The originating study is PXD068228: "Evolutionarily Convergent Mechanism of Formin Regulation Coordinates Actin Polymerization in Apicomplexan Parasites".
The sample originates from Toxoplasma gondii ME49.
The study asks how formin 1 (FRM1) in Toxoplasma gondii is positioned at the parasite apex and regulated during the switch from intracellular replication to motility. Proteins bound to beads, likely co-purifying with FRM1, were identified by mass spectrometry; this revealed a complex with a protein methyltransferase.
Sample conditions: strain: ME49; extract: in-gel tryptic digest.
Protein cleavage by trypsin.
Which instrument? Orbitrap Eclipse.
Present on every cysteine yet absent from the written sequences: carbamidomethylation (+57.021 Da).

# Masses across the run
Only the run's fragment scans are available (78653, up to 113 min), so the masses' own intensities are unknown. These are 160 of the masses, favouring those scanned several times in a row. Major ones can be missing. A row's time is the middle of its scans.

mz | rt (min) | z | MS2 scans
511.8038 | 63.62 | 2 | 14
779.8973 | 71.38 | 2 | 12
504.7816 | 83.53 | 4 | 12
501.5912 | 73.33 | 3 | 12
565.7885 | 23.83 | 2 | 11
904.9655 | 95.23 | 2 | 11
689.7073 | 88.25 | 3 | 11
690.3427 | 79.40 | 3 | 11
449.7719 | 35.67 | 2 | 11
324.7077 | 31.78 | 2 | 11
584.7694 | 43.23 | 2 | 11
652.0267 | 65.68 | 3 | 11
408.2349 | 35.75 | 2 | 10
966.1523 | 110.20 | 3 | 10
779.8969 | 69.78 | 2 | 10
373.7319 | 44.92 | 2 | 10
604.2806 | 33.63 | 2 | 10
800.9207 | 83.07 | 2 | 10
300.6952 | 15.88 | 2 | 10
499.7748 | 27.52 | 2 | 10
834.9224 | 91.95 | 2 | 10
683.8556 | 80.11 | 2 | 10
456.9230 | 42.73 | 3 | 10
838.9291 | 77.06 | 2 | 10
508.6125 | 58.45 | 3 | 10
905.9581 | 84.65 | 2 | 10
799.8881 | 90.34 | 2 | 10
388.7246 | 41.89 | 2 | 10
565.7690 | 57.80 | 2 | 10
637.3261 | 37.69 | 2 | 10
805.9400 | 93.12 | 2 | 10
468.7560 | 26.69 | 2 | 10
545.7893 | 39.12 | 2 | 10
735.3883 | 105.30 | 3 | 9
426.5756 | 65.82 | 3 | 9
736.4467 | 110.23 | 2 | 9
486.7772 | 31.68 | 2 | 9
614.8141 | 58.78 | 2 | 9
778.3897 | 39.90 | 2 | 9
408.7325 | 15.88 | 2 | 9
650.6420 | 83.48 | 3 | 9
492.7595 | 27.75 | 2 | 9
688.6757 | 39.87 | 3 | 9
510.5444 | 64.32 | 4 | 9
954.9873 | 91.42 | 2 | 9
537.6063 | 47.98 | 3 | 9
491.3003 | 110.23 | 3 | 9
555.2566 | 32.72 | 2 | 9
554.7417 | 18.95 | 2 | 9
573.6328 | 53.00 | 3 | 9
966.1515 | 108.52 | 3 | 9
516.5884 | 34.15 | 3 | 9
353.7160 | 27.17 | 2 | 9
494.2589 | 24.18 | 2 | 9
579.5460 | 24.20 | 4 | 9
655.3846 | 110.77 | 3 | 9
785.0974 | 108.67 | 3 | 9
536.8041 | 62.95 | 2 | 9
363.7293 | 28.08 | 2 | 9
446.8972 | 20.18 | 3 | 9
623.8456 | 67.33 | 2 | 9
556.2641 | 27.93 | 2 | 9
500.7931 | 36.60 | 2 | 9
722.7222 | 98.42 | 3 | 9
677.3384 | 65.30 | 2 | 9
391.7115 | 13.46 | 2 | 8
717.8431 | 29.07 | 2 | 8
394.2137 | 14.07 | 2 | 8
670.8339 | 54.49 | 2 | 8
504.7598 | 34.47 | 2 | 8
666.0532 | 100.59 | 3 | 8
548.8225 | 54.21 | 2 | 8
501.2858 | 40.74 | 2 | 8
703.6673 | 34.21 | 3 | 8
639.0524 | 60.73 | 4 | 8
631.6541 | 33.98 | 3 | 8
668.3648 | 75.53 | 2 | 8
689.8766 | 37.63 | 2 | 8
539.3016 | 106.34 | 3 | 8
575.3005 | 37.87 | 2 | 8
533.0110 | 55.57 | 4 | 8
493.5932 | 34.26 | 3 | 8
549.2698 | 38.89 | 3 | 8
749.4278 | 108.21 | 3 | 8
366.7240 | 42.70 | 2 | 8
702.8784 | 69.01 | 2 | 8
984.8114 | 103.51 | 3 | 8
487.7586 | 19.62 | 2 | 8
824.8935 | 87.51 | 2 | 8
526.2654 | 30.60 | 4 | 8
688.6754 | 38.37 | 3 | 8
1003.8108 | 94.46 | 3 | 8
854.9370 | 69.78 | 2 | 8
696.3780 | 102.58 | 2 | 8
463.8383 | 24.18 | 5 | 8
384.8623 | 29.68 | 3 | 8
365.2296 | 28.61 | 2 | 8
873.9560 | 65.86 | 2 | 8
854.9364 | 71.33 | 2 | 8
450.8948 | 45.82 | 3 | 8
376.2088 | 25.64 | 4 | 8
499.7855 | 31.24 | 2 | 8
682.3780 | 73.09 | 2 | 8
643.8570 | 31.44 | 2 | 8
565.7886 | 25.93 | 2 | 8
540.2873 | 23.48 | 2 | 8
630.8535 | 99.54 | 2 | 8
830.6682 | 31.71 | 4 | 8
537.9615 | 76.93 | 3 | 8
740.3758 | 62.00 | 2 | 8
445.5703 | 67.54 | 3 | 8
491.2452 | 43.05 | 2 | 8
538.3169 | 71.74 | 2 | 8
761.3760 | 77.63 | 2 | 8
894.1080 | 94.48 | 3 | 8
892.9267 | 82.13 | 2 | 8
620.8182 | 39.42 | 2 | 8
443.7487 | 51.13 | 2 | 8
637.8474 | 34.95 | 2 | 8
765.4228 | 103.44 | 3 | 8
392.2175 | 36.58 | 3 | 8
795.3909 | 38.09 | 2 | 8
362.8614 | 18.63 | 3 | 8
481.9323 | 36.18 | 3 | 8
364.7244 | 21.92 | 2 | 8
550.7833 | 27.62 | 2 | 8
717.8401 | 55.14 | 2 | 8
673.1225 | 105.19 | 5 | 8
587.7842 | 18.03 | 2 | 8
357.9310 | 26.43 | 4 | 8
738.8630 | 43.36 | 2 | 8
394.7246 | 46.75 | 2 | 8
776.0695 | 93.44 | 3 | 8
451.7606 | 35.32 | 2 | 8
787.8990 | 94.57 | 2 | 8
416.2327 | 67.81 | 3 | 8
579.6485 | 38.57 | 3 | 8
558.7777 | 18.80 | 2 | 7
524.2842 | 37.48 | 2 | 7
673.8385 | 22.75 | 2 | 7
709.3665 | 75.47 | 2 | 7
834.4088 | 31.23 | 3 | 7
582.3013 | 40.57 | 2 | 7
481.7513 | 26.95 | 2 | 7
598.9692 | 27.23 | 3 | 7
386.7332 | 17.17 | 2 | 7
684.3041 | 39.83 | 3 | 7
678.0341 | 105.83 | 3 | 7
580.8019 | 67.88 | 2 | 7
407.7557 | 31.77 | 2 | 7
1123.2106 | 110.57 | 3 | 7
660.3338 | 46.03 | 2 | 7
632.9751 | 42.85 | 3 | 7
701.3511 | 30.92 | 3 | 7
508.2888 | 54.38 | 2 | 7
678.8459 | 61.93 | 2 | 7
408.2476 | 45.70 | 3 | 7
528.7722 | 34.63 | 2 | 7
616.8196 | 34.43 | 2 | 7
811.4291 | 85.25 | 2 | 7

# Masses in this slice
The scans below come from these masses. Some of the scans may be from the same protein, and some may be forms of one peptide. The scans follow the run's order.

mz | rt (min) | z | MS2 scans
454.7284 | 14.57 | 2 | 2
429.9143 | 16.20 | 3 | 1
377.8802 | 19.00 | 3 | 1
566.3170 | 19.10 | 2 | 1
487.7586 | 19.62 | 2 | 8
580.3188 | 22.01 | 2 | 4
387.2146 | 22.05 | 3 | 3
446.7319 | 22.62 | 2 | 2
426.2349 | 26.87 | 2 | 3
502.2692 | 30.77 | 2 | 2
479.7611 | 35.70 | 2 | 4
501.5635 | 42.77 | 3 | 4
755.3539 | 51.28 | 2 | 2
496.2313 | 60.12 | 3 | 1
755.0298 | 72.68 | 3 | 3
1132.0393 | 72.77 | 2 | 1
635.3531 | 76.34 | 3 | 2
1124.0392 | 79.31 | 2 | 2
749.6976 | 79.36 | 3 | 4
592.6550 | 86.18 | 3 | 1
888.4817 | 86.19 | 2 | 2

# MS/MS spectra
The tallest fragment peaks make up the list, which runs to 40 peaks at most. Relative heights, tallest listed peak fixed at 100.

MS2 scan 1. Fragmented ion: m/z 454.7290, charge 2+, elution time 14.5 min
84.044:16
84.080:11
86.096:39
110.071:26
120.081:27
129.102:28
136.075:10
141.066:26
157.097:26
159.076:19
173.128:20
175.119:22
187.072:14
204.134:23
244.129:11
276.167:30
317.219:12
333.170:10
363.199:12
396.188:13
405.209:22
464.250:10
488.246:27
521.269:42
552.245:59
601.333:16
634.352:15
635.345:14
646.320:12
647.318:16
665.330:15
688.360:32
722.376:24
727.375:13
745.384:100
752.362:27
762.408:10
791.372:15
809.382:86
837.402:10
Ranking:
1. VGSLM(ox)ETR (very strong)
Protein: Uncharacterized protein (TGME49_217680, S8EUV4)
Marked peaks: immonium E-H2O = 84.044, immonium L/I = 86.096, a2 = 129.102, b2 = 157.097, y1 = 175.119, b3 = 244.129, y2 = 276.167, y5^2 = 333.170, y7-H2O^2 = 396.188, y3 = 405.209, y4-CH4SO = 488.246, y4 = 552.245, y5-CH4SO = 601.333, y5-H2O = 647.318, y5 = 665.330, y6-CH4SO = 688.360, y7-CH4SO = 745.384, y6 = 752.362, y7-H2O = 791.372, y7 = 809.382

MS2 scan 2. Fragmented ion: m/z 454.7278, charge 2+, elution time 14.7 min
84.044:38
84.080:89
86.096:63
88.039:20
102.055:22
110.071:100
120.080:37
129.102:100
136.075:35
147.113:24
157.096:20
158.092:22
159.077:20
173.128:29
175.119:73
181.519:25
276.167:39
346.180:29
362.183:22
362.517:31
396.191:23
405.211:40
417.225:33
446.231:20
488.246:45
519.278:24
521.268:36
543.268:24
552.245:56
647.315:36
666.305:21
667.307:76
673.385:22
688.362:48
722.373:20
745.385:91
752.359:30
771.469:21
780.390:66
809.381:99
The same precursor as scan 1 and at about the same time. The peaks in common include scan 1's b2, y1, y2, y3, y4, y6 and y7.
Ranking:
1. VGSLM(ox)ETR (very strong)
Protein: Uncharacterized protein (TGME49_217680, S8EUV4)
Marked peaks: immonium E-H2O = 84.044, immonium L/I = 86.096, immonium E = 102.055, a2 = 129.102, b2 = 157.096, y1-NH3 = 158.092, y1 = 175.119, y2 = 276.167, y7-H2O^2 = 396.191, y3 = 405.211, y4-CH4SO = 488.246, y4 = 552.245, y5-H2O = 647.315, y6-CH4SO = 688.362, y7-CH4SO = 745.385, y6 = 752.359, y7 = 809.381

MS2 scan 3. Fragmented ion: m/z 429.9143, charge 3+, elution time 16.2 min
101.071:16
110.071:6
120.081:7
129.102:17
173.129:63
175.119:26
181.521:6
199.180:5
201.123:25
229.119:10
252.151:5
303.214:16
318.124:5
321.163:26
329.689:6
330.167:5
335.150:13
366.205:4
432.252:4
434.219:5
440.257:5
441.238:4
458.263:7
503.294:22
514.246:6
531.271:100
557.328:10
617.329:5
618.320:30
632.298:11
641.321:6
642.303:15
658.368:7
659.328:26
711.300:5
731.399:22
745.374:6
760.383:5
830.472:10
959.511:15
Ranking:
1. KTVEVLDAEKR (very strong)
Protein: Uncharacterized protein (TGME49_217680, S8EUV4)
Marked peaks: y1 = 175.119, y4^2 = 252.151, y2 = 303.214, int TVE = 330.167, y6^2 = 366.205, y3 = 432.252, b4-NH3 = 441.238, b4 = 458.263, y4 = 503.294, b5 = 557.328, y5 = 618.320, y6 = 731.399, y7 = 830.472, y8 = 959.511

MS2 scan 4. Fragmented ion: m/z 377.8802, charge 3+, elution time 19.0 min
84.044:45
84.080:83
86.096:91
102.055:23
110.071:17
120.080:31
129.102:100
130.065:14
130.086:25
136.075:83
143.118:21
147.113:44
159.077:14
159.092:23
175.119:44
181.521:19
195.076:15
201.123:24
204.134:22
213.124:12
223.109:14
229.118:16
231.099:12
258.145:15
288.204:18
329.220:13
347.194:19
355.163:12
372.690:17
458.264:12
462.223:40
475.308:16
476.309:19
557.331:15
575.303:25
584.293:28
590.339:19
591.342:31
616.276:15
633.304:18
Compared with scan 3, this peptide measures about 156.10 Da lighter. The peaks in common include that scan's b4 and b5. Moved by the same mass: scan 3's y2 to 147.113 (y1 here), y4 to 347.194 (y3 here), y5 to 462.223 (y4 here), y6 to 575.303 (y5 here).
Ranking:
1. KTVEVLDAEK (very strong)
Protein: Uncharacterized protein (TGME49_217680, S8EUV4)
Marked peaks: immonium E-H2O = 84.044, immonium K-NH3 = 84.080, immonium L/I = 86.096, immonium E = 102.055, y1-H2O = 129.102, y1-NH3 = 130.086, y1 = 147.113, b2-NH3 = 213.124, y2-H2O = 258.145, b3 = 329.220, y3 = 347.194, b4 = 458.264, y4 = 462.223, b5 = 557.331, y5 = 575.303

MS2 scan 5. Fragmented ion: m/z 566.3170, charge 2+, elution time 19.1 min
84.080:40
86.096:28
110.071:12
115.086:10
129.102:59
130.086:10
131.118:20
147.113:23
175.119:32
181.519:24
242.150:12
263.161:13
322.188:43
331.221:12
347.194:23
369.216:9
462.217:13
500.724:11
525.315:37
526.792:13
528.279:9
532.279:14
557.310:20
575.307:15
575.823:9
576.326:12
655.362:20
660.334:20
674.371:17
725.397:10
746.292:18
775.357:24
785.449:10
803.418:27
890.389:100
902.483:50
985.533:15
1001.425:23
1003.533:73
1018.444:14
The same neutral mass as scan 4, in a different charge state and at about the same time. Shared peaks include scan 4's y1, y3, y4 and y5.
Ranking:
1. KTVEVLDAEK (very strong)
Protein: Uncharacterized protein (TGME49_217680, S8EUV4)
Marked peaks: immonium K-NH3 = 84.080, immonium L/I = 86.096, y1-H2O = 129.102, y1-NH3 = 130.086, y1 = 147.113, y3 = 347.194, y4 = 462.217, p-H2O^2 = 557.310, y5 = 575.307, y6 = 674.371, b7 = 785.449, y7 = 803.418, y8 = 902.483, b9 = 985.533, y9 = 1003.533
Probable co-eluting peptide: LQDDQDLER [z=2] - y1 = 175.119, b2 = 242.150, y5 = 660.334, y6 = 775.357, y7 = 890.389, y8 = 1018.444

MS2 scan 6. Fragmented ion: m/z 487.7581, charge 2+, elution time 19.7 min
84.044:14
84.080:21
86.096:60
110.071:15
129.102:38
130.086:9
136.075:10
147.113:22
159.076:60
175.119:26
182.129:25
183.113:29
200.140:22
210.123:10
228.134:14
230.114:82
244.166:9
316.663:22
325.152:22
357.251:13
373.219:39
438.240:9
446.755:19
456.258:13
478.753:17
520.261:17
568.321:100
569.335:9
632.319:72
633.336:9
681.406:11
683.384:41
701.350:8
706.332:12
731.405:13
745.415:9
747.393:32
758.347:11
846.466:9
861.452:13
Ranking:
1. QVNLM(ox)PTR (very strong)
Protein: Uncharacterized protein (TGME49_217680, S8EUV4)
Marked peaks: immonium Q-NH3 = 84.044, immonium L/I = 86.096, y1 = 175.119, a2 = 200.140, b2-H2O = 210.123, b2 = 228.134, b3-NH3 = 325.152, y3 = 373.219, b4-NH3 = 438.240, y4-CH4SO = 456.258, p-H2O^2 = 478.753, y4 = 520.261, y5 = 633.336, y6-CH4SO = 683.384, y6 = 747.393

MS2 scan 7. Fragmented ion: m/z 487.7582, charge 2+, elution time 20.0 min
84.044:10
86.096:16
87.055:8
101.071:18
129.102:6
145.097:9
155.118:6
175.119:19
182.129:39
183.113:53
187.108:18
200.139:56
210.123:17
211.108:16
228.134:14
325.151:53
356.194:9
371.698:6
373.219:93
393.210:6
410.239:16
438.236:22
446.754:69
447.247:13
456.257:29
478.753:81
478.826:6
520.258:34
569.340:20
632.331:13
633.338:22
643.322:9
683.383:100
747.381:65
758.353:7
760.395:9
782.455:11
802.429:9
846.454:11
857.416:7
Same precursor as scan 6 and at about the same time. Shared peaks include scan 6's b2, y1, y3, y4, y5 and y6.
Ranking:
1. QVNLM(ox)PTR (very strong)
Protein: Uncharacterized protein (TGME49_217680, S8EUV4)
Marked peaks: immonium Q-NH3 = 84.044, immonium L/I = 86.096, immonium N = 87.055, a1 = 101.071, y1 = 175.119, a2 = 200.139, b2-H2O = 210.123, b2-NH3 = 211.108, b2 = 228.134, b3-NH3 = 325.151, y3-NH3 = 356.194, y3 = 373.219, b4-NH3 = 438.236, y4-CH4SO = 456.257, p-H2O^2 = 478.753, y4 = 520.258, y5-CH4SO = 569.340, y5 = 633.338, y6-CH4SO = 683.383, y6 = 747.381, y7-CH4SO = 782.455, y7 = 846.454

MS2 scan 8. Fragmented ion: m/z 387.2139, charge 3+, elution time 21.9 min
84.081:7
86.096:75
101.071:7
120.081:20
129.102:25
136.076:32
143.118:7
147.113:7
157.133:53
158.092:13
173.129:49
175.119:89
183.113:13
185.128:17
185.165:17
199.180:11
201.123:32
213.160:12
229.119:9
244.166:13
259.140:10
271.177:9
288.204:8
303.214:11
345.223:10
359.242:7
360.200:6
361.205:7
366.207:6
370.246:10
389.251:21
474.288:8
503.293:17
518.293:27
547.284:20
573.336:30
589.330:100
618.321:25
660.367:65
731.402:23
Compared with scan 3, this peptide measures about 128.10 Da lighter. The peaks in common include that scan's y1, y2, y4, y5, y6 and y6^2.
Ranking:
1. TVEVLDAEKR (very strong)
Protein: Uncharacterized protein (TGME49_217680, S8EUV4)
Marked peaks: immonium K-NH3 = 84.081, immonium L/I = 86.096, y1-NH3 = 158.092, a2 = 173.129, y1 = 175.119, b2-H2O = 183.113, b2 = 201.123, y2 = 303.214, y6^2 = 366.207, y4 = 503.293, y5 = 618.321, y6 = 731.402

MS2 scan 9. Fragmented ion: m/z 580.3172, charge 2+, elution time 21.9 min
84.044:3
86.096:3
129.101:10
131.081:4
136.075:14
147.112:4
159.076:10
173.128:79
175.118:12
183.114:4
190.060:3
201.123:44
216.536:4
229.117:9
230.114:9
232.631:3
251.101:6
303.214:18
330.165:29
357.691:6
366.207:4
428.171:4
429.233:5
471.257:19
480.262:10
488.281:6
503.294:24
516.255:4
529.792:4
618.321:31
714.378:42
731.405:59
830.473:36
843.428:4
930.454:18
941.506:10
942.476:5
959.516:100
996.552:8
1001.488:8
Same neutral mass as scan 8, at another charge and at about the same time. Recurring here: scan 8's b2, y1, y2, y4, y5, y6 and y6^2.
Ranking:
1. TVEVLDAEKR (very strong)
Protein: Uncharacterized protein (TGME49_217680, S8EUV4)
Marked peaks: immonium E-H2O = 84.044, immonium L/I = 86.096, a2 = 173.128, y1 = 175.118, b2-H2O = 183.114, b2 = 201.123, int VE = 229.117, y2 = 303.214, b3 = 330.165, y6-NH3^2 = 357.691, y6^2 = 366.207, b4 = 429.233, y8-H2O^2 = 471.257, y8^2 = 480.262, y4 = 503.294, y9^2 = 529.792, y5 = 618.321, y6-NH3 = 714.378, y6 = 731.405, y7 = 830.473, y8-H2O = 941.506, y8 = 959.516

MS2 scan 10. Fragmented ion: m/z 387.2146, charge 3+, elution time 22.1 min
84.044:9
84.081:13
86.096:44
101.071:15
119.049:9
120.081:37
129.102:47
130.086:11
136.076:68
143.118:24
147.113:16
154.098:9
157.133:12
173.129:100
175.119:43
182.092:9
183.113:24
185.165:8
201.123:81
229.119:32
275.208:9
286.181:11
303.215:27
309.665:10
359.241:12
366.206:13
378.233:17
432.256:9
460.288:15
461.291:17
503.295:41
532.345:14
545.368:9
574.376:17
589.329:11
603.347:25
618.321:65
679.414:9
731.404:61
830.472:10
The same precursor as scan 8 and at about the same time. The peaks in common include scan 8's b2, y1, y2, y4, y5, y6 and y6^2.
Ranking:
1. TVEVLDAEKR (very strong)
Protein: Uncharacterized protein (TGME49_217680, S8EUV4)
Marked peaks: immonium E-H2O = 84.044, immonium K-NH3 = 84.081, immonium L/I = 86.096, a2 = 173.129, y1 = 175.119, b2-H2O = 183.113, b2 = 201.123, int VE = 229.119, y2 = 303.215, y5^2 = 309.665, y6^2 = 366.206, y3 = 432.256, y4 = 503.295, y5 = 618.321, y6 = 731.404, y7 = 830.472

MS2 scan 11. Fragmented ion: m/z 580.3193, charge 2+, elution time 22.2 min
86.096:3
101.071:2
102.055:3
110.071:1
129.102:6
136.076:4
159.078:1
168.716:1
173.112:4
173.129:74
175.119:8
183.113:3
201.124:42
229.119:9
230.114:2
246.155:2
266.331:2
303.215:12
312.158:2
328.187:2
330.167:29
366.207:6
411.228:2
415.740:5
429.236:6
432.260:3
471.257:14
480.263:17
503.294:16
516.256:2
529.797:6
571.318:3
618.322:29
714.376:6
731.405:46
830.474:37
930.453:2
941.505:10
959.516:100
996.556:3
Same neutral mass as scan 10, in a different charge state and at about the same time. Shared peaks include that scan's y1, y2, y3, y4, y5, y6, y6^2 and y7.
Ranking:
1. TVEVLDAEKR (very strong)
Protein: Uncharacterized protein (TGME49_217680, S8EUV4)
Marked peaks: immonium L/I = 86.096, immonium E = 102.055, a2 = 173.129, y1 = 175.119, b2-H2O = 183.113, b2 = 201.124, int VE = 229.119, y2 = 303.215, b3-H2O = 312.158, int VEV = 328.187, b3 = 330.167, y6^2 = 366.207, b4-H2O = 411.228, y7^2 = 415.740, b4 = 429.236, y3 = 432.260, y8-H2O^2 = 471.257, y8^2 = 480.263, y4 = 503.294, y9^2 = 529.797, p-H2O^2 = 571.318, y5 = 618.322, y6-NH3 = 714.376, y6 = 731.405, y7 = 830.474, y8-H2O = 941.505, y8 = 959.516

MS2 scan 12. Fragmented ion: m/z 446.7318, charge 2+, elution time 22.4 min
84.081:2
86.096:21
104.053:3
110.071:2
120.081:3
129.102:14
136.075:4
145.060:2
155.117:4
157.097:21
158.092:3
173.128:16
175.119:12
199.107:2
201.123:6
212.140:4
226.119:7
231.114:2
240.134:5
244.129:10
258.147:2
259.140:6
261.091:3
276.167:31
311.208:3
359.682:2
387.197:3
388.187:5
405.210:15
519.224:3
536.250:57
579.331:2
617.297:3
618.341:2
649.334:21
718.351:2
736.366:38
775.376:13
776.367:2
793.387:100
Against scan 2, the neutral mass is about 15.99 Da lighter. Shared peaks include scan 2's b2, y1, y2 and y3. Shifted by that mass: scan 2's y4 to 536.250, y6 to 736.366, y7 to 793.387.
Ranking:
1. VGSLMETR (very strong)
Protein: Uncharacterized protein (TGME49_217680, S8EUV4)
Marked peaks: immonium L/I = 86.096, immonium M = 104.053, a2 = 129.102, int GS = 145.060, b2 = 157.097, y1-NH3 = 158.092, int SL-CO = 173.128, y1 = 175.119, int SL = 201.123, b3-H2O = 226.119, int GSL-H2O = 240.134, b3 = 244.129, int GSL = 258.147, y2-NH3 = 259.140, int ME = 261.091, y2 = 276.167, y6-H2O^2 = 359.682, y3-H2O = 387.197, y3-NH3 = 388.187, y3 = 405.210, y4-NH3 = 519.224, y4 = 536.250, b6 = 617.297, y5 = 649.334, y6 = 736.366, y7-H2O = 775.376, y7-NH3 = 776.367, y7 = 793.387

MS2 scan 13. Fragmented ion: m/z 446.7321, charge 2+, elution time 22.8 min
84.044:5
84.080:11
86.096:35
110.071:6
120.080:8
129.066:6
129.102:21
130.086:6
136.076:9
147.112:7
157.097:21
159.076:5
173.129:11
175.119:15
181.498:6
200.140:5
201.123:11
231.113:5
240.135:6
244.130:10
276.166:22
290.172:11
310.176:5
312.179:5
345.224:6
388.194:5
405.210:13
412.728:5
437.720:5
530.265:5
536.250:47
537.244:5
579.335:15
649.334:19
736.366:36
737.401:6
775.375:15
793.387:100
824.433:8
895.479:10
Same precursor as scan 12 and at about the same time. The peaks in common include scan 12's b3, y1, y2, y3, y4, y5, y6 and y7.
Ranking:
1. VGSLMETR (very strong)
Protein: Uncharacterized protein (TGME49_217680, S8EUV4)
Marked peaks: immonium E-H2O = 84.044, immonium L/I = 86.096, a2 = 129.102, b2 = 157.097, int SL-CO = 173.129, y1 = 175.119, int SL = 201.123, b3 = 244.130, y2 = 276.166, y7-H2O^2 = 388.194, y3 = 405.210, y4 = 536.250, y5 = 649.334, y6 = 736.366, y7-H2O = 775.375, y7 = 793.387
Probable co-eluting peptide: TNDLASGTPHVAR [z=3] - y3 = 345.224, y5 = 579.335, y7 = 737.401, y8 = 824.433, y9 = 895.479

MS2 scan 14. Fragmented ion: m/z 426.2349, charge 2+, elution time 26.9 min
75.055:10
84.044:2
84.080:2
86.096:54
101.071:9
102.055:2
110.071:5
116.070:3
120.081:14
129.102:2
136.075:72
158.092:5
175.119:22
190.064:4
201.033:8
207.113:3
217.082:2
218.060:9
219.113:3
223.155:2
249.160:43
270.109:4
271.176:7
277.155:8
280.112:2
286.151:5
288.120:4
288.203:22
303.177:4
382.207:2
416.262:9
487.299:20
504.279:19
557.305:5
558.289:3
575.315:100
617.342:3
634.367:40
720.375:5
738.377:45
Ranking:
1. LYASELR (very strong)
Protein: Uncharacterized protein (TGME49_217680, S8EUV4)
Marked peaks: immonium E-H2O = 84.044, immonium L/I = 86.096, immonium E = 102.055, immonium Y = 136.075, y1-NH3 = 158.092, y1 = 175.119, int SE = 217.082, a2 = 249.160, int ASE-H2O = 270.109, y2-NH3 = 271.176, b2 = 277.155, int ASE = 288.120, y2 = 288.203, y4 = 504.279, y5-H2O = 557.305, y5-NH3 = 558.289, y5 = 575.315, y6-H2O = 720.375, y6 = 738.377

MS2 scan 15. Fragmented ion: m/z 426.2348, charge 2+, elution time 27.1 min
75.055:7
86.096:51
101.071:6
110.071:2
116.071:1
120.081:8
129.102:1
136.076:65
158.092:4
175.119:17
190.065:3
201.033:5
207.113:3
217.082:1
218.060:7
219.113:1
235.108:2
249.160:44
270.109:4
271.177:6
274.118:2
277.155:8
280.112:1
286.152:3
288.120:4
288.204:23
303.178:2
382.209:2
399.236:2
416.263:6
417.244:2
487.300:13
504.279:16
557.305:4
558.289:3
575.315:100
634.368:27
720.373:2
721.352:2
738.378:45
The same precursor as scan 14 and at about the same time. Shared peaks include that scan's b2, y1, y2, y4, y5 and y6.
Ranking:
1. LYASELR (very strong)
Protein: Uncharacterized protein (TGME49_217680, S8EUV4)
Marked peaks: immonium L/I = 86.096, immonium Y = 136.076, y1-NH3 = 158.092, y1 = 175.119, int YA-CO = 207.113, int SE = 217.082, int YA = 235.108, a2 = 249.160, int ASE-H2O = 270.109, y2-NH3 = 271.177, b2 = 277.155, int ASE = 288.120, y2 = 288.204, y3-H2O = 399.236, y3 = 417.244, y4 = 504.279, y5-H2O = 557.305, y5-NH3 = 558.289, y5 = 575.315, y6-H2O = 720.373, y6-NH3 = 721.352, y6 = 738.378

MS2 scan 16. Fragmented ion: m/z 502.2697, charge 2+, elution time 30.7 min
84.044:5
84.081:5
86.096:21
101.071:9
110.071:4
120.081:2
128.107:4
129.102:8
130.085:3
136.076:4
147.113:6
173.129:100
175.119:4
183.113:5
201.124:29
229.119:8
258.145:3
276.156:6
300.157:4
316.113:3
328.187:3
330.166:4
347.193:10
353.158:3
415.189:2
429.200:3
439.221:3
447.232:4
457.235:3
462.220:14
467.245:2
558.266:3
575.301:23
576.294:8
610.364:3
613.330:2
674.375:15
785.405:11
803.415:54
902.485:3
Relative to scan 4, this peptide measures about 128.09 Da lighter. The peaks in common include scan 4's y1, y3, y4 and y5. Moved by the same mass: scan 4's b3 to 201.124 (b2 here), b4 to 330.166 (b3 here).
Ranking:
1. TVEVLDAEK (very strong)
Protein: Uncharacterized protein (TGME49_217680, S8EUV4)
Marked peaks: immonium E-H2O = 84.044, immonium K-NH3 = 84.081, immonium L/I = 86.096, y1-H2O = 129.102, y1-NH3 = 130.085, y1 = 147.113, a2 = 173.129, b2-H2O = 183.113, b2 = 201.124, int VE = 229.119, y2-H2O = 258.145, y2 = 276.156, int LDA = 300.157, int DAE = 316.113, int VEV = 328.187, b3 = 330.166, y3 = 347.193, int LDAE = 429.200, y4 = 462.220, y5 = 575.301, y6 = 674.375, y7-H2O = 785.405, y7 = 803.415, y8 = 902.485

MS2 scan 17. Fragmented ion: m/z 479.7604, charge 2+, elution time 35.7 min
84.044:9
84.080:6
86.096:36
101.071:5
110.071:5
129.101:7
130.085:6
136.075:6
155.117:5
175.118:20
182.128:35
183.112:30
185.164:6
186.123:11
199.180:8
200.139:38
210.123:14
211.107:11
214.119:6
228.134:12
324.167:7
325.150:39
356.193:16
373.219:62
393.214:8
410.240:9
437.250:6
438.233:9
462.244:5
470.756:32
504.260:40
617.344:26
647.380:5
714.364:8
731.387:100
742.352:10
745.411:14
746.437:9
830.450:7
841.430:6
Compared with scan 6, the neutral mass is about 16.00 Da lighter. Shared peaks include that scan's b2, y1 and y3. Shifted by that mass: scan 6's y4 to 504.260, y5 to 617.344, y6 to 731.387.
Ranking:
1. QVNLMPTR (very strong)
Protein: Uncharacterized protein (TGME49_217680, S8EUV4)
Marked peaks: immonium Q-NH3 = 84.044, immonium L/I = 86.096, a1 = 101.071, y1 = 175.118, int VN-CO = 186.123, a2 = 200.139, b2-H2O = 210.123, b2-NH3 = 211.107, int VN = 214.119, b2 = 228.134, b3-H2O = 324.167, b3-NH3 = 325.150, y3-NH3 = 356.193, y3 = 373.219, b4-H2O = 437.250, b4-NH3 = 438.233, p-H2O^2 = 470.756, y4 = 504.260, y5 = 617.344, y6-NH3 = 714.364, y6 = 731.387, y7 = 830.450

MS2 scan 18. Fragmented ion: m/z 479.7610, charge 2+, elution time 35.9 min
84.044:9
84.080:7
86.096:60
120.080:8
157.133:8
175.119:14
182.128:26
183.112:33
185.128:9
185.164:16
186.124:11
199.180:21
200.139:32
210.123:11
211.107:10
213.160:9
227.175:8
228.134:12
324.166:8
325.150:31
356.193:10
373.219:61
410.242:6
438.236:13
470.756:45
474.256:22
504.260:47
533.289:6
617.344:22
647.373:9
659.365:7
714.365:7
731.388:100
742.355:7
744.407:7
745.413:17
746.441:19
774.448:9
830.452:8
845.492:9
The same precursor as scan 17 and at about the same time. Shared peaks include that scan's b2, y1, y3, y4, y5, y6 and y7.
Ranking:
1. QVNLMPTR (very strong)
Protein: Uncharacterized protein (TGME49_217680, S8EUV4)
Marked peaks: immonium Q-NH3 = 84.044, immonium L/I = 86.096, y1 = 175.119, a2 = 200.139, b2-H2O = 210.123, b2-NH3 = 211.107, b2 = 228.134, b3-H2O = 324.166, b3-NH3 = 325.150, y3-NH3 = 356.193, y3 = 373.219, b4-NH3 = 438.236, p-H2O^2 = 470.756, y4 = 504.260, y5 = 617.344, y6-NH3 = 714.365, y6 = 731.388, y7 = 830.452

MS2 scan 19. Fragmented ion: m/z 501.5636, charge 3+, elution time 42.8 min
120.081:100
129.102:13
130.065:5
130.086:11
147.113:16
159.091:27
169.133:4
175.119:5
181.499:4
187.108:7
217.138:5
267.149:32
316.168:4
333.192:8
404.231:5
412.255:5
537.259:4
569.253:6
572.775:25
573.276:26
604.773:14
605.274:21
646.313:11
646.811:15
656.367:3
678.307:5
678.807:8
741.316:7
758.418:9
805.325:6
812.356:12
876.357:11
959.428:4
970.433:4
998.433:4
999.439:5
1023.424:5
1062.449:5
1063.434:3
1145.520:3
Ranking:
1. FFAGDRM(ox)EEAWK (very strong)
Protein: Uncharacterized protein (TGME49_217680, S8EUV4)
Marked peaks: immonium F = 120.081, y1-H2O = 129.102, y1-NH3 = 130.086, y1 = 147.113, immonium W = 159.091, a2 = 267.149, y2-NH3 = 316.168, y2 = 333.192, y3 = 404.231, y9^2 = 569.253, y10-CH4SO^2 = 572.775, y10-CH4SO^2 iso1 = 573.276, y10^2 = 604.773, y11^2 = 678.307, y11^2 iso1 = 678.807

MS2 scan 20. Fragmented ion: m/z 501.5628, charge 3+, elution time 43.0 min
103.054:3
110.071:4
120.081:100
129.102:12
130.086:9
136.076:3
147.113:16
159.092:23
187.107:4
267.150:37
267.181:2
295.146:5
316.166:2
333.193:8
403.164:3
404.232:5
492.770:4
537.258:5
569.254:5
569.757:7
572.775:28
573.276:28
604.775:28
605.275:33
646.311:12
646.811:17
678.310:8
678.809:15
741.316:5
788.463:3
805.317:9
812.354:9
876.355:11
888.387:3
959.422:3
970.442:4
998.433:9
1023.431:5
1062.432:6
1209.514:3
The same precursor as scan 19 and at about the same time. Shared peaks include scan 19's y1, y2, y3, y9^2, y10^2 and y11^2.
Ranking:
1. FFAGDRM(ox)EEAWK (very strong)
Protein: Uncharacterized protein (TGME49_217680, S8EUV4)
Marked peaks: immonium F = 120.081, y1-H2O = 129.102, y1-NH3 = 130.086, y1 = 147.113, immonium W = 159.092, a2 = 267.150, b2 = 295.146, y2-NH3 = 316.166, y2 = 333.193, y3 = 404.232, y9-CH4SO^2 = 537.258, y9^2 = 569.254, y9^2 iso1 = 569.757, y10-CH4SO^2 = 572.775, y10-CH4SO^2 iso1 = 573.276, y10^2 = 604.775, y10^2 iso1 = 605.275, y11-CH4SO^2 = 646.311, y11-CH4SO^2 iso1 = 646.811, y11^2 = 678.310

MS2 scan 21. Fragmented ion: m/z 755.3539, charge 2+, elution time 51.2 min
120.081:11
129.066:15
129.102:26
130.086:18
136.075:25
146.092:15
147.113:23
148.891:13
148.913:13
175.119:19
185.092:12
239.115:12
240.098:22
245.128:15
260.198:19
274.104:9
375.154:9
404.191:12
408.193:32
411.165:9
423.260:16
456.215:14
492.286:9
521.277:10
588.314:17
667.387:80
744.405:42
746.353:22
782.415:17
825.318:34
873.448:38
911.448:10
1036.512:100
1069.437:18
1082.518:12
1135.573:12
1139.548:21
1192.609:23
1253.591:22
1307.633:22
Ranking:
1. QQNGGNEDPFYIK (very strong)
Protein: Uncharacterized protein (TGME49_217680, S8EUV4)
Marked peaks: immonium F = 120.081, y1-H2O = 129.102, y1-NH3 = 130.086, immonium Y = 136.075, y1 = 147.113, b2-H2O = 239.115, b2-NH3 = 240.098, int PF = 245.128, y2 = 260.198, int PFY = 408.193, b4-NH3 = 411.165, y3 = 423.260, int PFYI = 521.277, y5 = 667.387, p-H2O^2 = 746.353, y6 = 782.415, b8-H2O = 825.318, y7 = 911.448, b10-H2O = 1069.437, y9 = 1082.518, y10 = 1139.548, y11 = 1253.591

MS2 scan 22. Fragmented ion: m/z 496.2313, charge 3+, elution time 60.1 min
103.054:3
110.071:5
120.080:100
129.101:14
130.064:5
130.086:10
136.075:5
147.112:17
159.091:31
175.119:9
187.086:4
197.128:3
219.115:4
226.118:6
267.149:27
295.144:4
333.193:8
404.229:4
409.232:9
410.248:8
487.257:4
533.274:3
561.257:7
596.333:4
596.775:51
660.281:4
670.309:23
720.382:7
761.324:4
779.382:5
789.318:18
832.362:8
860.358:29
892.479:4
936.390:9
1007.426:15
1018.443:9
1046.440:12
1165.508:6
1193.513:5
Against scan 20, the neutral mass is about 15.99 Da lighter. The peaks in common include that scan's b2, y1, y2 and y3. Shifted by that mass, divided by the ion's charge: scan 20's y9^2 to 561.257, y10^2 to 596.775, y11^2 to 670.309.
Ranking:
1. FFAGDRMEEAWK (very strong)
Protein: Uncharacterized protein (TGME49_217680, S8EUV4)
Marked peaks: immonium F = 120.080, y1-H2O = 129.101, y1-NH3 = 130.086, y1 = 147.112, immonium W = 159.091, int FA = 219.115, a2 = 267.149, b2 = 295.144, y2 = 333.193, y3 = 404.229, y4 = 533.274, y9^2 = 561.257, y10^2 = 596.775, y11^2 = 670.309

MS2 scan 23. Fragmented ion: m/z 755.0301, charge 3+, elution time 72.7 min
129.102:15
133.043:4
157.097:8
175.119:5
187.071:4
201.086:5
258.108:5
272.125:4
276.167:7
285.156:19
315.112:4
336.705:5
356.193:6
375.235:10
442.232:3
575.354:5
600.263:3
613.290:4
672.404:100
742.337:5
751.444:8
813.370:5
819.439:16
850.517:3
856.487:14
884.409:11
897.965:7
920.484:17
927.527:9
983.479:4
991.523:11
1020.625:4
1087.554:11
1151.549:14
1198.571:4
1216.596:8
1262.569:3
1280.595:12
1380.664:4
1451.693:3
Ranking:
1. GVQAGEAEAAVECATM(ox)PSIVTR (very strong)
Protein: Uncharacterized protein (TGME49_217680, S8EUV4)
Marked peaks: a2 = 129.102, immonium C(cam) = 133.043, b2 = 157.097, y1 = 175.119, int GE = 187.071, int EA = 201.086, int AGE = 258.108, int AEA = 272.125, y2 = 276.167, b3 = 285.156, y6^2 = 336.705, b4 = 356.193, y3 = 375.235, y5 = 575.354, b7 = 613.290, y6 = 672.404, b8 = 742.337, b9 = 813.370, y7 = 819.439, y8-CH4SO = 856.487, b10 = 884.409, y8 = 920.484, y9-CH4SO = 927.527, b11 = 983.479, y9 = 991.523, y10-CH4SO = 1087.554, y10 = 1151.549, y11-CH4SO = 1216.596, y11 = 1280.595

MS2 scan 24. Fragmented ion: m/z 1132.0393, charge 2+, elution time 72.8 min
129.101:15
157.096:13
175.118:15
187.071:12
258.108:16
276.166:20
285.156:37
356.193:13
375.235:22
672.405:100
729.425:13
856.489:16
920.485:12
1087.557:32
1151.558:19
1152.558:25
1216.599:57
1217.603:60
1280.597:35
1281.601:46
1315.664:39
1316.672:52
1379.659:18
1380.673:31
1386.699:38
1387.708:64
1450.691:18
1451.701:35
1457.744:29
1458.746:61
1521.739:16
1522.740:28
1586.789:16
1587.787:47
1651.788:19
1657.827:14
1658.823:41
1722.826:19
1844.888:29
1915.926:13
The same neutral mass as scan 23, in a different charge state and at about the same time. Recurring here: scan 23's b4, y1, y2, y3, y6, y8, y10 and y11.
Ranking:
1. GVQAGEAEAAVECATM(ox)PSIVTR (very strong)
Protein: Uncharacterized protein (TGME49_217680, S8EUV4)
Marked peaks: a2 = 129.101, b2 = 157.096, y1 = 175.118, int AGE = 258.108, y2 = 276.166, b3 = 285.156, b4 = 356.193, y3 = 375.235, y6 = 672.405, y8-CH4SO = 856.489, y8 = 920.485, y10-CH4SO = 1087.557, y10 = 1151.558, y10 iso1 = 1152.558, y11-CH4SO = 1216.599, y11-CH4SO iso1 = 1217.603, y11 = 1280.597, y11 iso1 = 1281.601, y12-CH4SO = 1315.664, y12-CH4SO iso1 = 1316.672, y12 = 1379.659, y13-CH4SO = 1386.699, y13 = 1450.691, y14-CH4SO = 1457.744, y14 = 1521.739, y14 iso1 = 1522.740, y15-CH4SO = 1586.789, y16-CH4SO = 1657.827

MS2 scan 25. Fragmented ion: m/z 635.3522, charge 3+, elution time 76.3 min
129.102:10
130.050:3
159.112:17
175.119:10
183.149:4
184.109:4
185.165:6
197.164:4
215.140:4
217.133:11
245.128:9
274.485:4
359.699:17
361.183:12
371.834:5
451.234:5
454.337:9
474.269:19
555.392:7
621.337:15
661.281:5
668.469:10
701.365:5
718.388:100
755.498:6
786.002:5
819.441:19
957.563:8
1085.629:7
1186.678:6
Ranking:
1. KILVTLSSDQTPFLGER (very strong)
Protein: Uncharacterized protein (TGME49_217680, S8EUV4)
Marked peaks: y1 = 175.119, int TL = 215.140, int PF-CO = 217.133, int PF = 245.128, y6^2 = 359.699, y3 = 361.183, b4 = 454.337, y4 = 474.269, b5 = 555.392, y5 = 621.337, b6 = 668.469, y6-NH3 = 701.365, y6 = 718.388, b7 = 755.498, y7 = 819.441, b9 = 957.563, b10 = 1085.629, b11 = 1186.678

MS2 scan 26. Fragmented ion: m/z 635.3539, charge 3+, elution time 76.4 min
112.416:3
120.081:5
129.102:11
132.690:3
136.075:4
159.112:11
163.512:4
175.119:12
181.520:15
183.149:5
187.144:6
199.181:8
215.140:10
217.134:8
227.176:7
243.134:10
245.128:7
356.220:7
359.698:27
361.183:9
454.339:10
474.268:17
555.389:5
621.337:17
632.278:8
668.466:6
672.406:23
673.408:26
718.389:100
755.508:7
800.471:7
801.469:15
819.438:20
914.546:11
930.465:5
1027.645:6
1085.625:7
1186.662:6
Same precursor as scan 25 and at about the same time. The peaks in common include scan 25's b11, y1, y3, y4, y5, y6, y6^2 and y7.
Ranking:
1. KILVTLSSDQTPFLGER (very strong)
Protein: Uncharacterized protein (TGME49_217680, S8EUV4)
Marked peaks: immonium F = 120.081, y1 = 175.119, int TL-CO = 187.144, int IL-CO = 199.181, int TL = 215.140, int PF-CO = 217.134, int IL = 227.176, int PF = 245.128, y6^2 = 359.698, y3 = 361.183, b4 = 454.339, y4 = 474.268, b5 = 555.389, y5 = 621.337, b6 = 668.466, y6 = 718.389, b7 = 755.508, y7 = 819.438, y8-NH3 = 930.465, b10 = 1085.625, b11 = 1186.662

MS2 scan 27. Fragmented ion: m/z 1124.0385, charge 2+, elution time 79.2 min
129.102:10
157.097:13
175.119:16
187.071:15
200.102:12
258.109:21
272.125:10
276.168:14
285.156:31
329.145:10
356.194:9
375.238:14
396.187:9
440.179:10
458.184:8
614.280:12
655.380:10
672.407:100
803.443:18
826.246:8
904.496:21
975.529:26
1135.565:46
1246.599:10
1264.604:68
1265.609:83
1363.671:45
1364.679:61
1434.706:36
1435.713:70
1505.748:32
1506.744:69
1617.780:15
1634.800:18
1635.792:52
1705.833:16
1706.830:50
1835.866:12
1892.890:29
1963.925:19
Relative to scan 24, this peptide measures about 16.00 Da lighter. The peaks in common include that scan's b2, b3, b4, y1, y2, y3 and y6. Moved by the same mass: scan 24's y8 to 904.496, y10 to 1135.565, y11 to 1264.604, y12 to 1363.671, y13 to 1434.706.
Ranking:
1. GVQAGEAEAAVECATMPSIVTR (very strong)
Protein: Uncharacterized protein (TGME49_217680, S8EUV4)
Marked peaks: a2 = 129.102, b2 = 157.097, y1 = 175.119, int GE = 187.071, int QA = 200.102, int AGE = 258.109, int AEA = 272.125, y2 = 276.168, b3 = 285.156, int AGEA = 329.145, b4 = 356.194, y3 = 375.238, b5-NH3 = 396.187, y6-NH3 = 655.380, y6 = 672.407, y7 = 803.443, y8 = 904.496, y9 = 975.529, y10 = 1135.565, y11-H2O = 1246.599, y11 = 1264.604, y11 iso1 = 1265.609, y12 = 1363.671, y12 iso1 = 1364.679, y13 = 1434.706, y14 = 1505.748, y15-NH3 = 1617.780, y15 = 1634.800, y16 = 1705.833

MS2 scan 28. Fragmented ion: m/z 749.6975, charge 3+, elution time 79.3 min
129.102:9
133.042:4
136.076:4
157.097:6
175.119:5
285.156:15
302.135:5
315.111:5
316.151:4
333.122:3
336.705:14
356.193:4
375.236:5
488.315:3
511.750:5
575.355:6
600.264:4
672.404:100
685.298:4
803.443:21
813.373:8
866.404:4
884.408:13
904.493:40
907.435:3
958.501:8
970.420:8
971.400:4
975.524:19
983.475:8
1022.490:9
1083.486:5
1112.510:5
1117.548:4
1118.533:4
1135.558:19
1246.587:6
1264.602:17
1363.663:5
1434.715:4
The same neutral mass as scan 27, at another charge and at about the same time. Shared peaks include that scan's y6, y7, y8, y9, y10, y11, y12 and y13.
Ranking:
1. GVQAGEAEAAVECATMPSIVTR (very strong)
Protein: Uncharacterized protein (TGME49_217680, S8EUV4)
Marked peaks: a2 = 129.102, immonium C(cam) = 133.042, b2 = 157.097, y1 = 175.119, b3 = 285.156, int CAT-H2O = 315.111, int CAT = 333.122, y6^2 = 336.705, b4 = 356.193, y3 = 375.236, y4 = 488.315, y5 = 575.355, y6 = 672.404, y7 = 803.443, b9 = 813.373, b10-H2O = 866.404, b10 = 884.408, y8 = 904.493, y9-NH3 = 958.501, y9 = 975.524, b11 = 983.475, b12 = 1112.510, y10-H2O = 1117.548, y10-NH3 = 1118.533, y10 = 1135.558, y11-H2O = 1246.587, y11 = 1264.602, y12 = 1363.663, y13 = 1434.715

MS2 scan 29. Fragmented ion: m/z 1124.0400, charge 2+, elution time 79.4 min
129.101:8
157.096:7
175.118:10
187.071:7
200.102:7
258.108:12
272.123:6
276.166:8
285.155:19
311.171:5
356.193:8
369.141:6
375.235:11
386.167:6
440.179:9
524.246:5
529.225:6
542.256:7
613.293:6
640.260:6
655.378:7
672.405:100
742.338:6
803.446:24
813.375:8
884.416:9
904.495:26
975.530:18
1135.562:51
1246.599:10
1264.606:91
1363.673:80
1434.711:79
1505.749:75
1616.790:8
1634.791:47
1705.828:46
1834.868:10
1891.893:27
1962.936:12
The same precursor as scan 27 and at about the same time. Shared peaks include scan 27's y9, y10, y11, y12, y13, y14, y15 and y16.
Ranking:
1. GVQAGEAEAAVECATMPSIVTR (very strong)
Protein: Uncharacterized protein (TGME49_217680, S8EUV4)
Marked peaks: a2 = 129.101, b2 = 157.096, y1 = 175.118, int GE = 187.071, int QA = 200.102, int AGE = 258.108, int AEA = 272.123, y2 = 276.166, b3 = 285.155, b4 = 356.193, y3 = 375.235, int QAGE = 386.167, b6-H2O = 524.246, b6 = 542.256, b7 = 613.293, y6-NH3 = 655.378, y6 = 672.405, b8 = 742.338, y7 = 803.446, b9 = 813.375, b10 = 884.416, y8 = 904.495, y9 = 975.530, y10 = 1135.562, y11-H2O = 1246.599, y11 = 1264.606, y12 = 1363.673, y13 = 1434.711, y14 = 1505.749, y15-H2O = 1616.790, y15 = 1634.791, y16 = 1705.828, y17 = 1834.868, y18 = 1891.893, y19 = 1962.936

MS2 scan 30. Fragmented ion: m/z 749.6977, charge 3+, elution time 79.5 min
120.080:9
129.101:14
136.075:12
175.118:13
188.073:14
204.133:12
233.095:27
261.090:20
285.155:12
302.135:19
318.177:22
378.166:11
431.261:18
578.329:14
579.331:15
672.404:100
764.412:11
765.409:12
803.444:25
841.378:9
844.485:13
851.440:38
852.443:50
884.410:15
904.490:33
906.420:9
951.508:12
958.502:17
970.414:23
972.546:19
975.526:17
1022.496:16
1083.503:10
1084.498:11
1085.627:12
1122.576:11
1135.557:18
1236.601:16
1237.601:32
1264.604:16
Same precursor as scan 28 and at about the same time. Recurring here: that scan's b10, y1, y6, y7, y8, y9, y10 and y11.
Ranking:
1. GVQAGEAEAAVECATMPSIVTR (strong)
Protein: Uncharacterized protein (TGME49_217680, S8EUV4)
Marked peaks: a2 = 129.101, y1 = 175.118, b3 = 285.155, y6 = 672.404, y7 = 803.444, b10 = 884.410, y8 = 904.490, y9-NH3 = 958.502, y9 = 975.526, y10 = 1135.557, y11 = 1264.604
Probable co-eluting peptide: MEDGNVSWFLNGK [z=2] - y2 = 204.133, b2 = 261.090, y3 = 318.177, y4 = 431.261, y5 = 578.329, y6 = 764.412, y7 = 851.440, y11 = 1236.601

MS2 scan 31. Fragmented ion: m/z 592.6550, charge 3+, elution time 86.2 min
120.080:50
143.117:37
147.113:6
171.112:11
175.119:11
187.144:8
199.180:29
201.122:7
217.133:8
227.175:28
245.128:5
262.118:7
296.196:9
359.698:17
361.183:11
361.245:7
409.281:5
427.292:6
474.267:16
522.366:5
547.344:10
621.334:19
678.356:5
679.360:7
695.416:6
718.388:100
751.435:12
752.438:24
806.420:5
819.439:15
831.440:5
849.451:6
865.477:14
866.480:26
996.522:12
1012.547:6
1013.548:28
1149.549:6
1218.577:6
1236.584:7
Relative to scan 25, this peptide measures about 128.09 Da lighter. The peaks in common include that scan's y1, y3, y4, y5, y6, y6^2 and y7. Shifted by that mass: that scan's b5 to 427.292 (b4 here).
Ranking:
1. ILVTLSSDQTPFLGER (very strong)
Protein: Uncharacterized protein (TGME49_217680, S8EUV4)
Marked peaks: immonium F = 120.080, int LG-CO = 143.117, int LG = 171.112, y1 = 175.119, a2 = 199.180, int VT = 201.122, int PF-CO = 217.133, b2 = 227.175, int PF = 245.128, y6^2 = 359.698, y3 = 361.183, b4-H2O = 409.281, b4 = 427.292, y4 = 474.267, b5-H2O = 522.366, y5 = 621.334, y6 = 718.388, y7 = 819.439, y10 = 1149.549, y11-H2O = 1218.577, y11 = 1236.584

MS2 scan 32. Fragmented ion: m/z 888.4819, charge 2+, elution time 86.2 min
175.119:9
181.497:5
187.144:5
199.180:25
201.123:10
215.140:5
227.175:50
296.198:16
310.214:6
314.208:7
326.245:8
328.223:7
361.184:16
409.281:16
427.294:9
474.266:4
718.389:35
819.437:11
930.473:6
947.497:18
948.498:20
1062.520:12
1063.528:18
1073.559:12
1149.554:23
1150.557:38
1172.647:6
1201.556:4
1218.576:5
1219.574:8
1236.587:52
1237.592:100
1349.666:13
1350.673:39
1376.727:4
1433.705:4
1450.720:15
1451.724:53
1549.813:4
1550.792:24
Same neutral mass as scan 31, in a different charge state and at about the same time. The peaks in common include that scan's b4, y1, y3, y4, y6, y7, y10 and y11.
Ranking:
1. ILVTLSSDQTPFLGER (very strong)
Protein: Uncharacterized protein (TGME49_217680, S8EUV4)
Marked peaks: y1 = 175.119, int TL-CO = 187.144, a2 = 199.180, int VT = 201.123, int TL = 215.140, b2 = 227.175, int LVT-H2O = 296.198, int LVT = 314.208, b3 = 326.245, y3 = 361.184, b4-H2O = 409.281, b4 = 427.294, y4 = 474.266, y6 = 718.389, y7 = 819.437, y8-NH3 = 930.473, y8 = 947.497, y8 iso1 = 948.498, y9 = 1062.520, y10 = 1149.554, y11-H2O = 1218.576, y11 = 1236.587, y12 = 1349.666, y13 = 1450.720

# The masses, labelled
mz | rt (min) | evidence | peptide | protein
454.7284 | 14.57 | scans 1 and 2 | VGSLM(ox)ETR | Uncharacterized protein (S8EUV4)
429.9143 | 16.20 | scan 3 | KTVEVLDAEKR | Uncharacterized protein (S8EUV4)
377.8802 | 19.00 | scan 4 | KTVEVLDAEK | Uncharacterized protein (S8EUV4)
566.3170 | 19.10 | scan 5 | KTVEVLDAEK | Uncharacterized protein (S8EUV4)
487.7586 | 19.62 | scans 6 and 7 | QVNLM(ox)PTR | Uncharacterized protein (S8EUV4)
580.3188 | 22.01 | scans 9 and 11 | TVEVLDAEKR | Uncharacterized protein (S8EUV4)
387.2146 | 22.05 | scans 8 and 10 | TVEVLDAEKR | Uncharacterized protein (S8EUV4)
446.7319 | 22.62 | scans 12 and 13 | VGSLMETR | Uncharacterized protein (S8EUV4)
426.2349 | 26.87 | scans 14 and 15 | LYASELR | Uncharacterized protein (S8EUV4)
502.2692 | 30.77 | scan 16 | TVEVLDAEK | Uncharacterized protein (S8EUV4)
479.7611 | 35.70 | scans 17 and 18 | QVNLMPTR | Uncharacterized protein (S8EUV4)
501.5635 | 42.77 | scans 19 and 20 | FFAGDRM(ox)EEAWK | Uncharacterized protein (S8EUV4)
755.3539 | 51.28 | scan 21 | QQNGGNEDPFYIK | Uncharacterized protein (S8EUV4)
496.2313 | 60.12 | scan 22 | FFAGDRMEEAWK | Uncharacterized protein (S8EUV4)
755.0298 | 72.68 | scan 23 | GVQAGEAEAAVECATM(ox)PSIVTR | Uncharacterized protein (S8EUV4)
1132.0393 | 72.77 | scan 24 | GVQAGEAEAAVECATM(ox)PSIVTR | Uncharacterized protein (S8EUV4)
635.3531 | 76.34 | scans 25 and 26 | KILVTLSSDQTPFLGER | Uncharacterized protein (S8EUV4)
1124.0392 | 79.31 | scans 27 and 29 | GVQAGEAEAAVECATMPSIVTR | Uncharacterized protein (S8EUV4)
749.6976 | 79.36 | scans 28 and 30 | GVQAGEAEAAVECATMPSIVTR | Uncharacterized protein (S8EUV4)
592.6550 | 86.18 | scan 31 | ILVTLSSDQTPFLGER | Uncharacterized protein (S8EUV4)
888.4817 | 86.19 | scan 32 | ILVTLSSDQTPFLGER | Uncharacterized protein (S8EUV4)

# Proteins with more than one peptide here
- Scans 1, 2, 3, 4, 5, 6, 7, 8, 9, 10, 11, 12, 13, 14, 15, 16, 17, 18, 19, 20, 21, 22, 23, 24, 25, 26, 27, 28, 29, 30, 31 and 32: 12 peptides of Uncharacterized protein (TGME49_217680, S8EUV4). These scans cover residues 1661-1703, 1708-1714, 1717-1753 and 1784-1794 of its 2234 residues.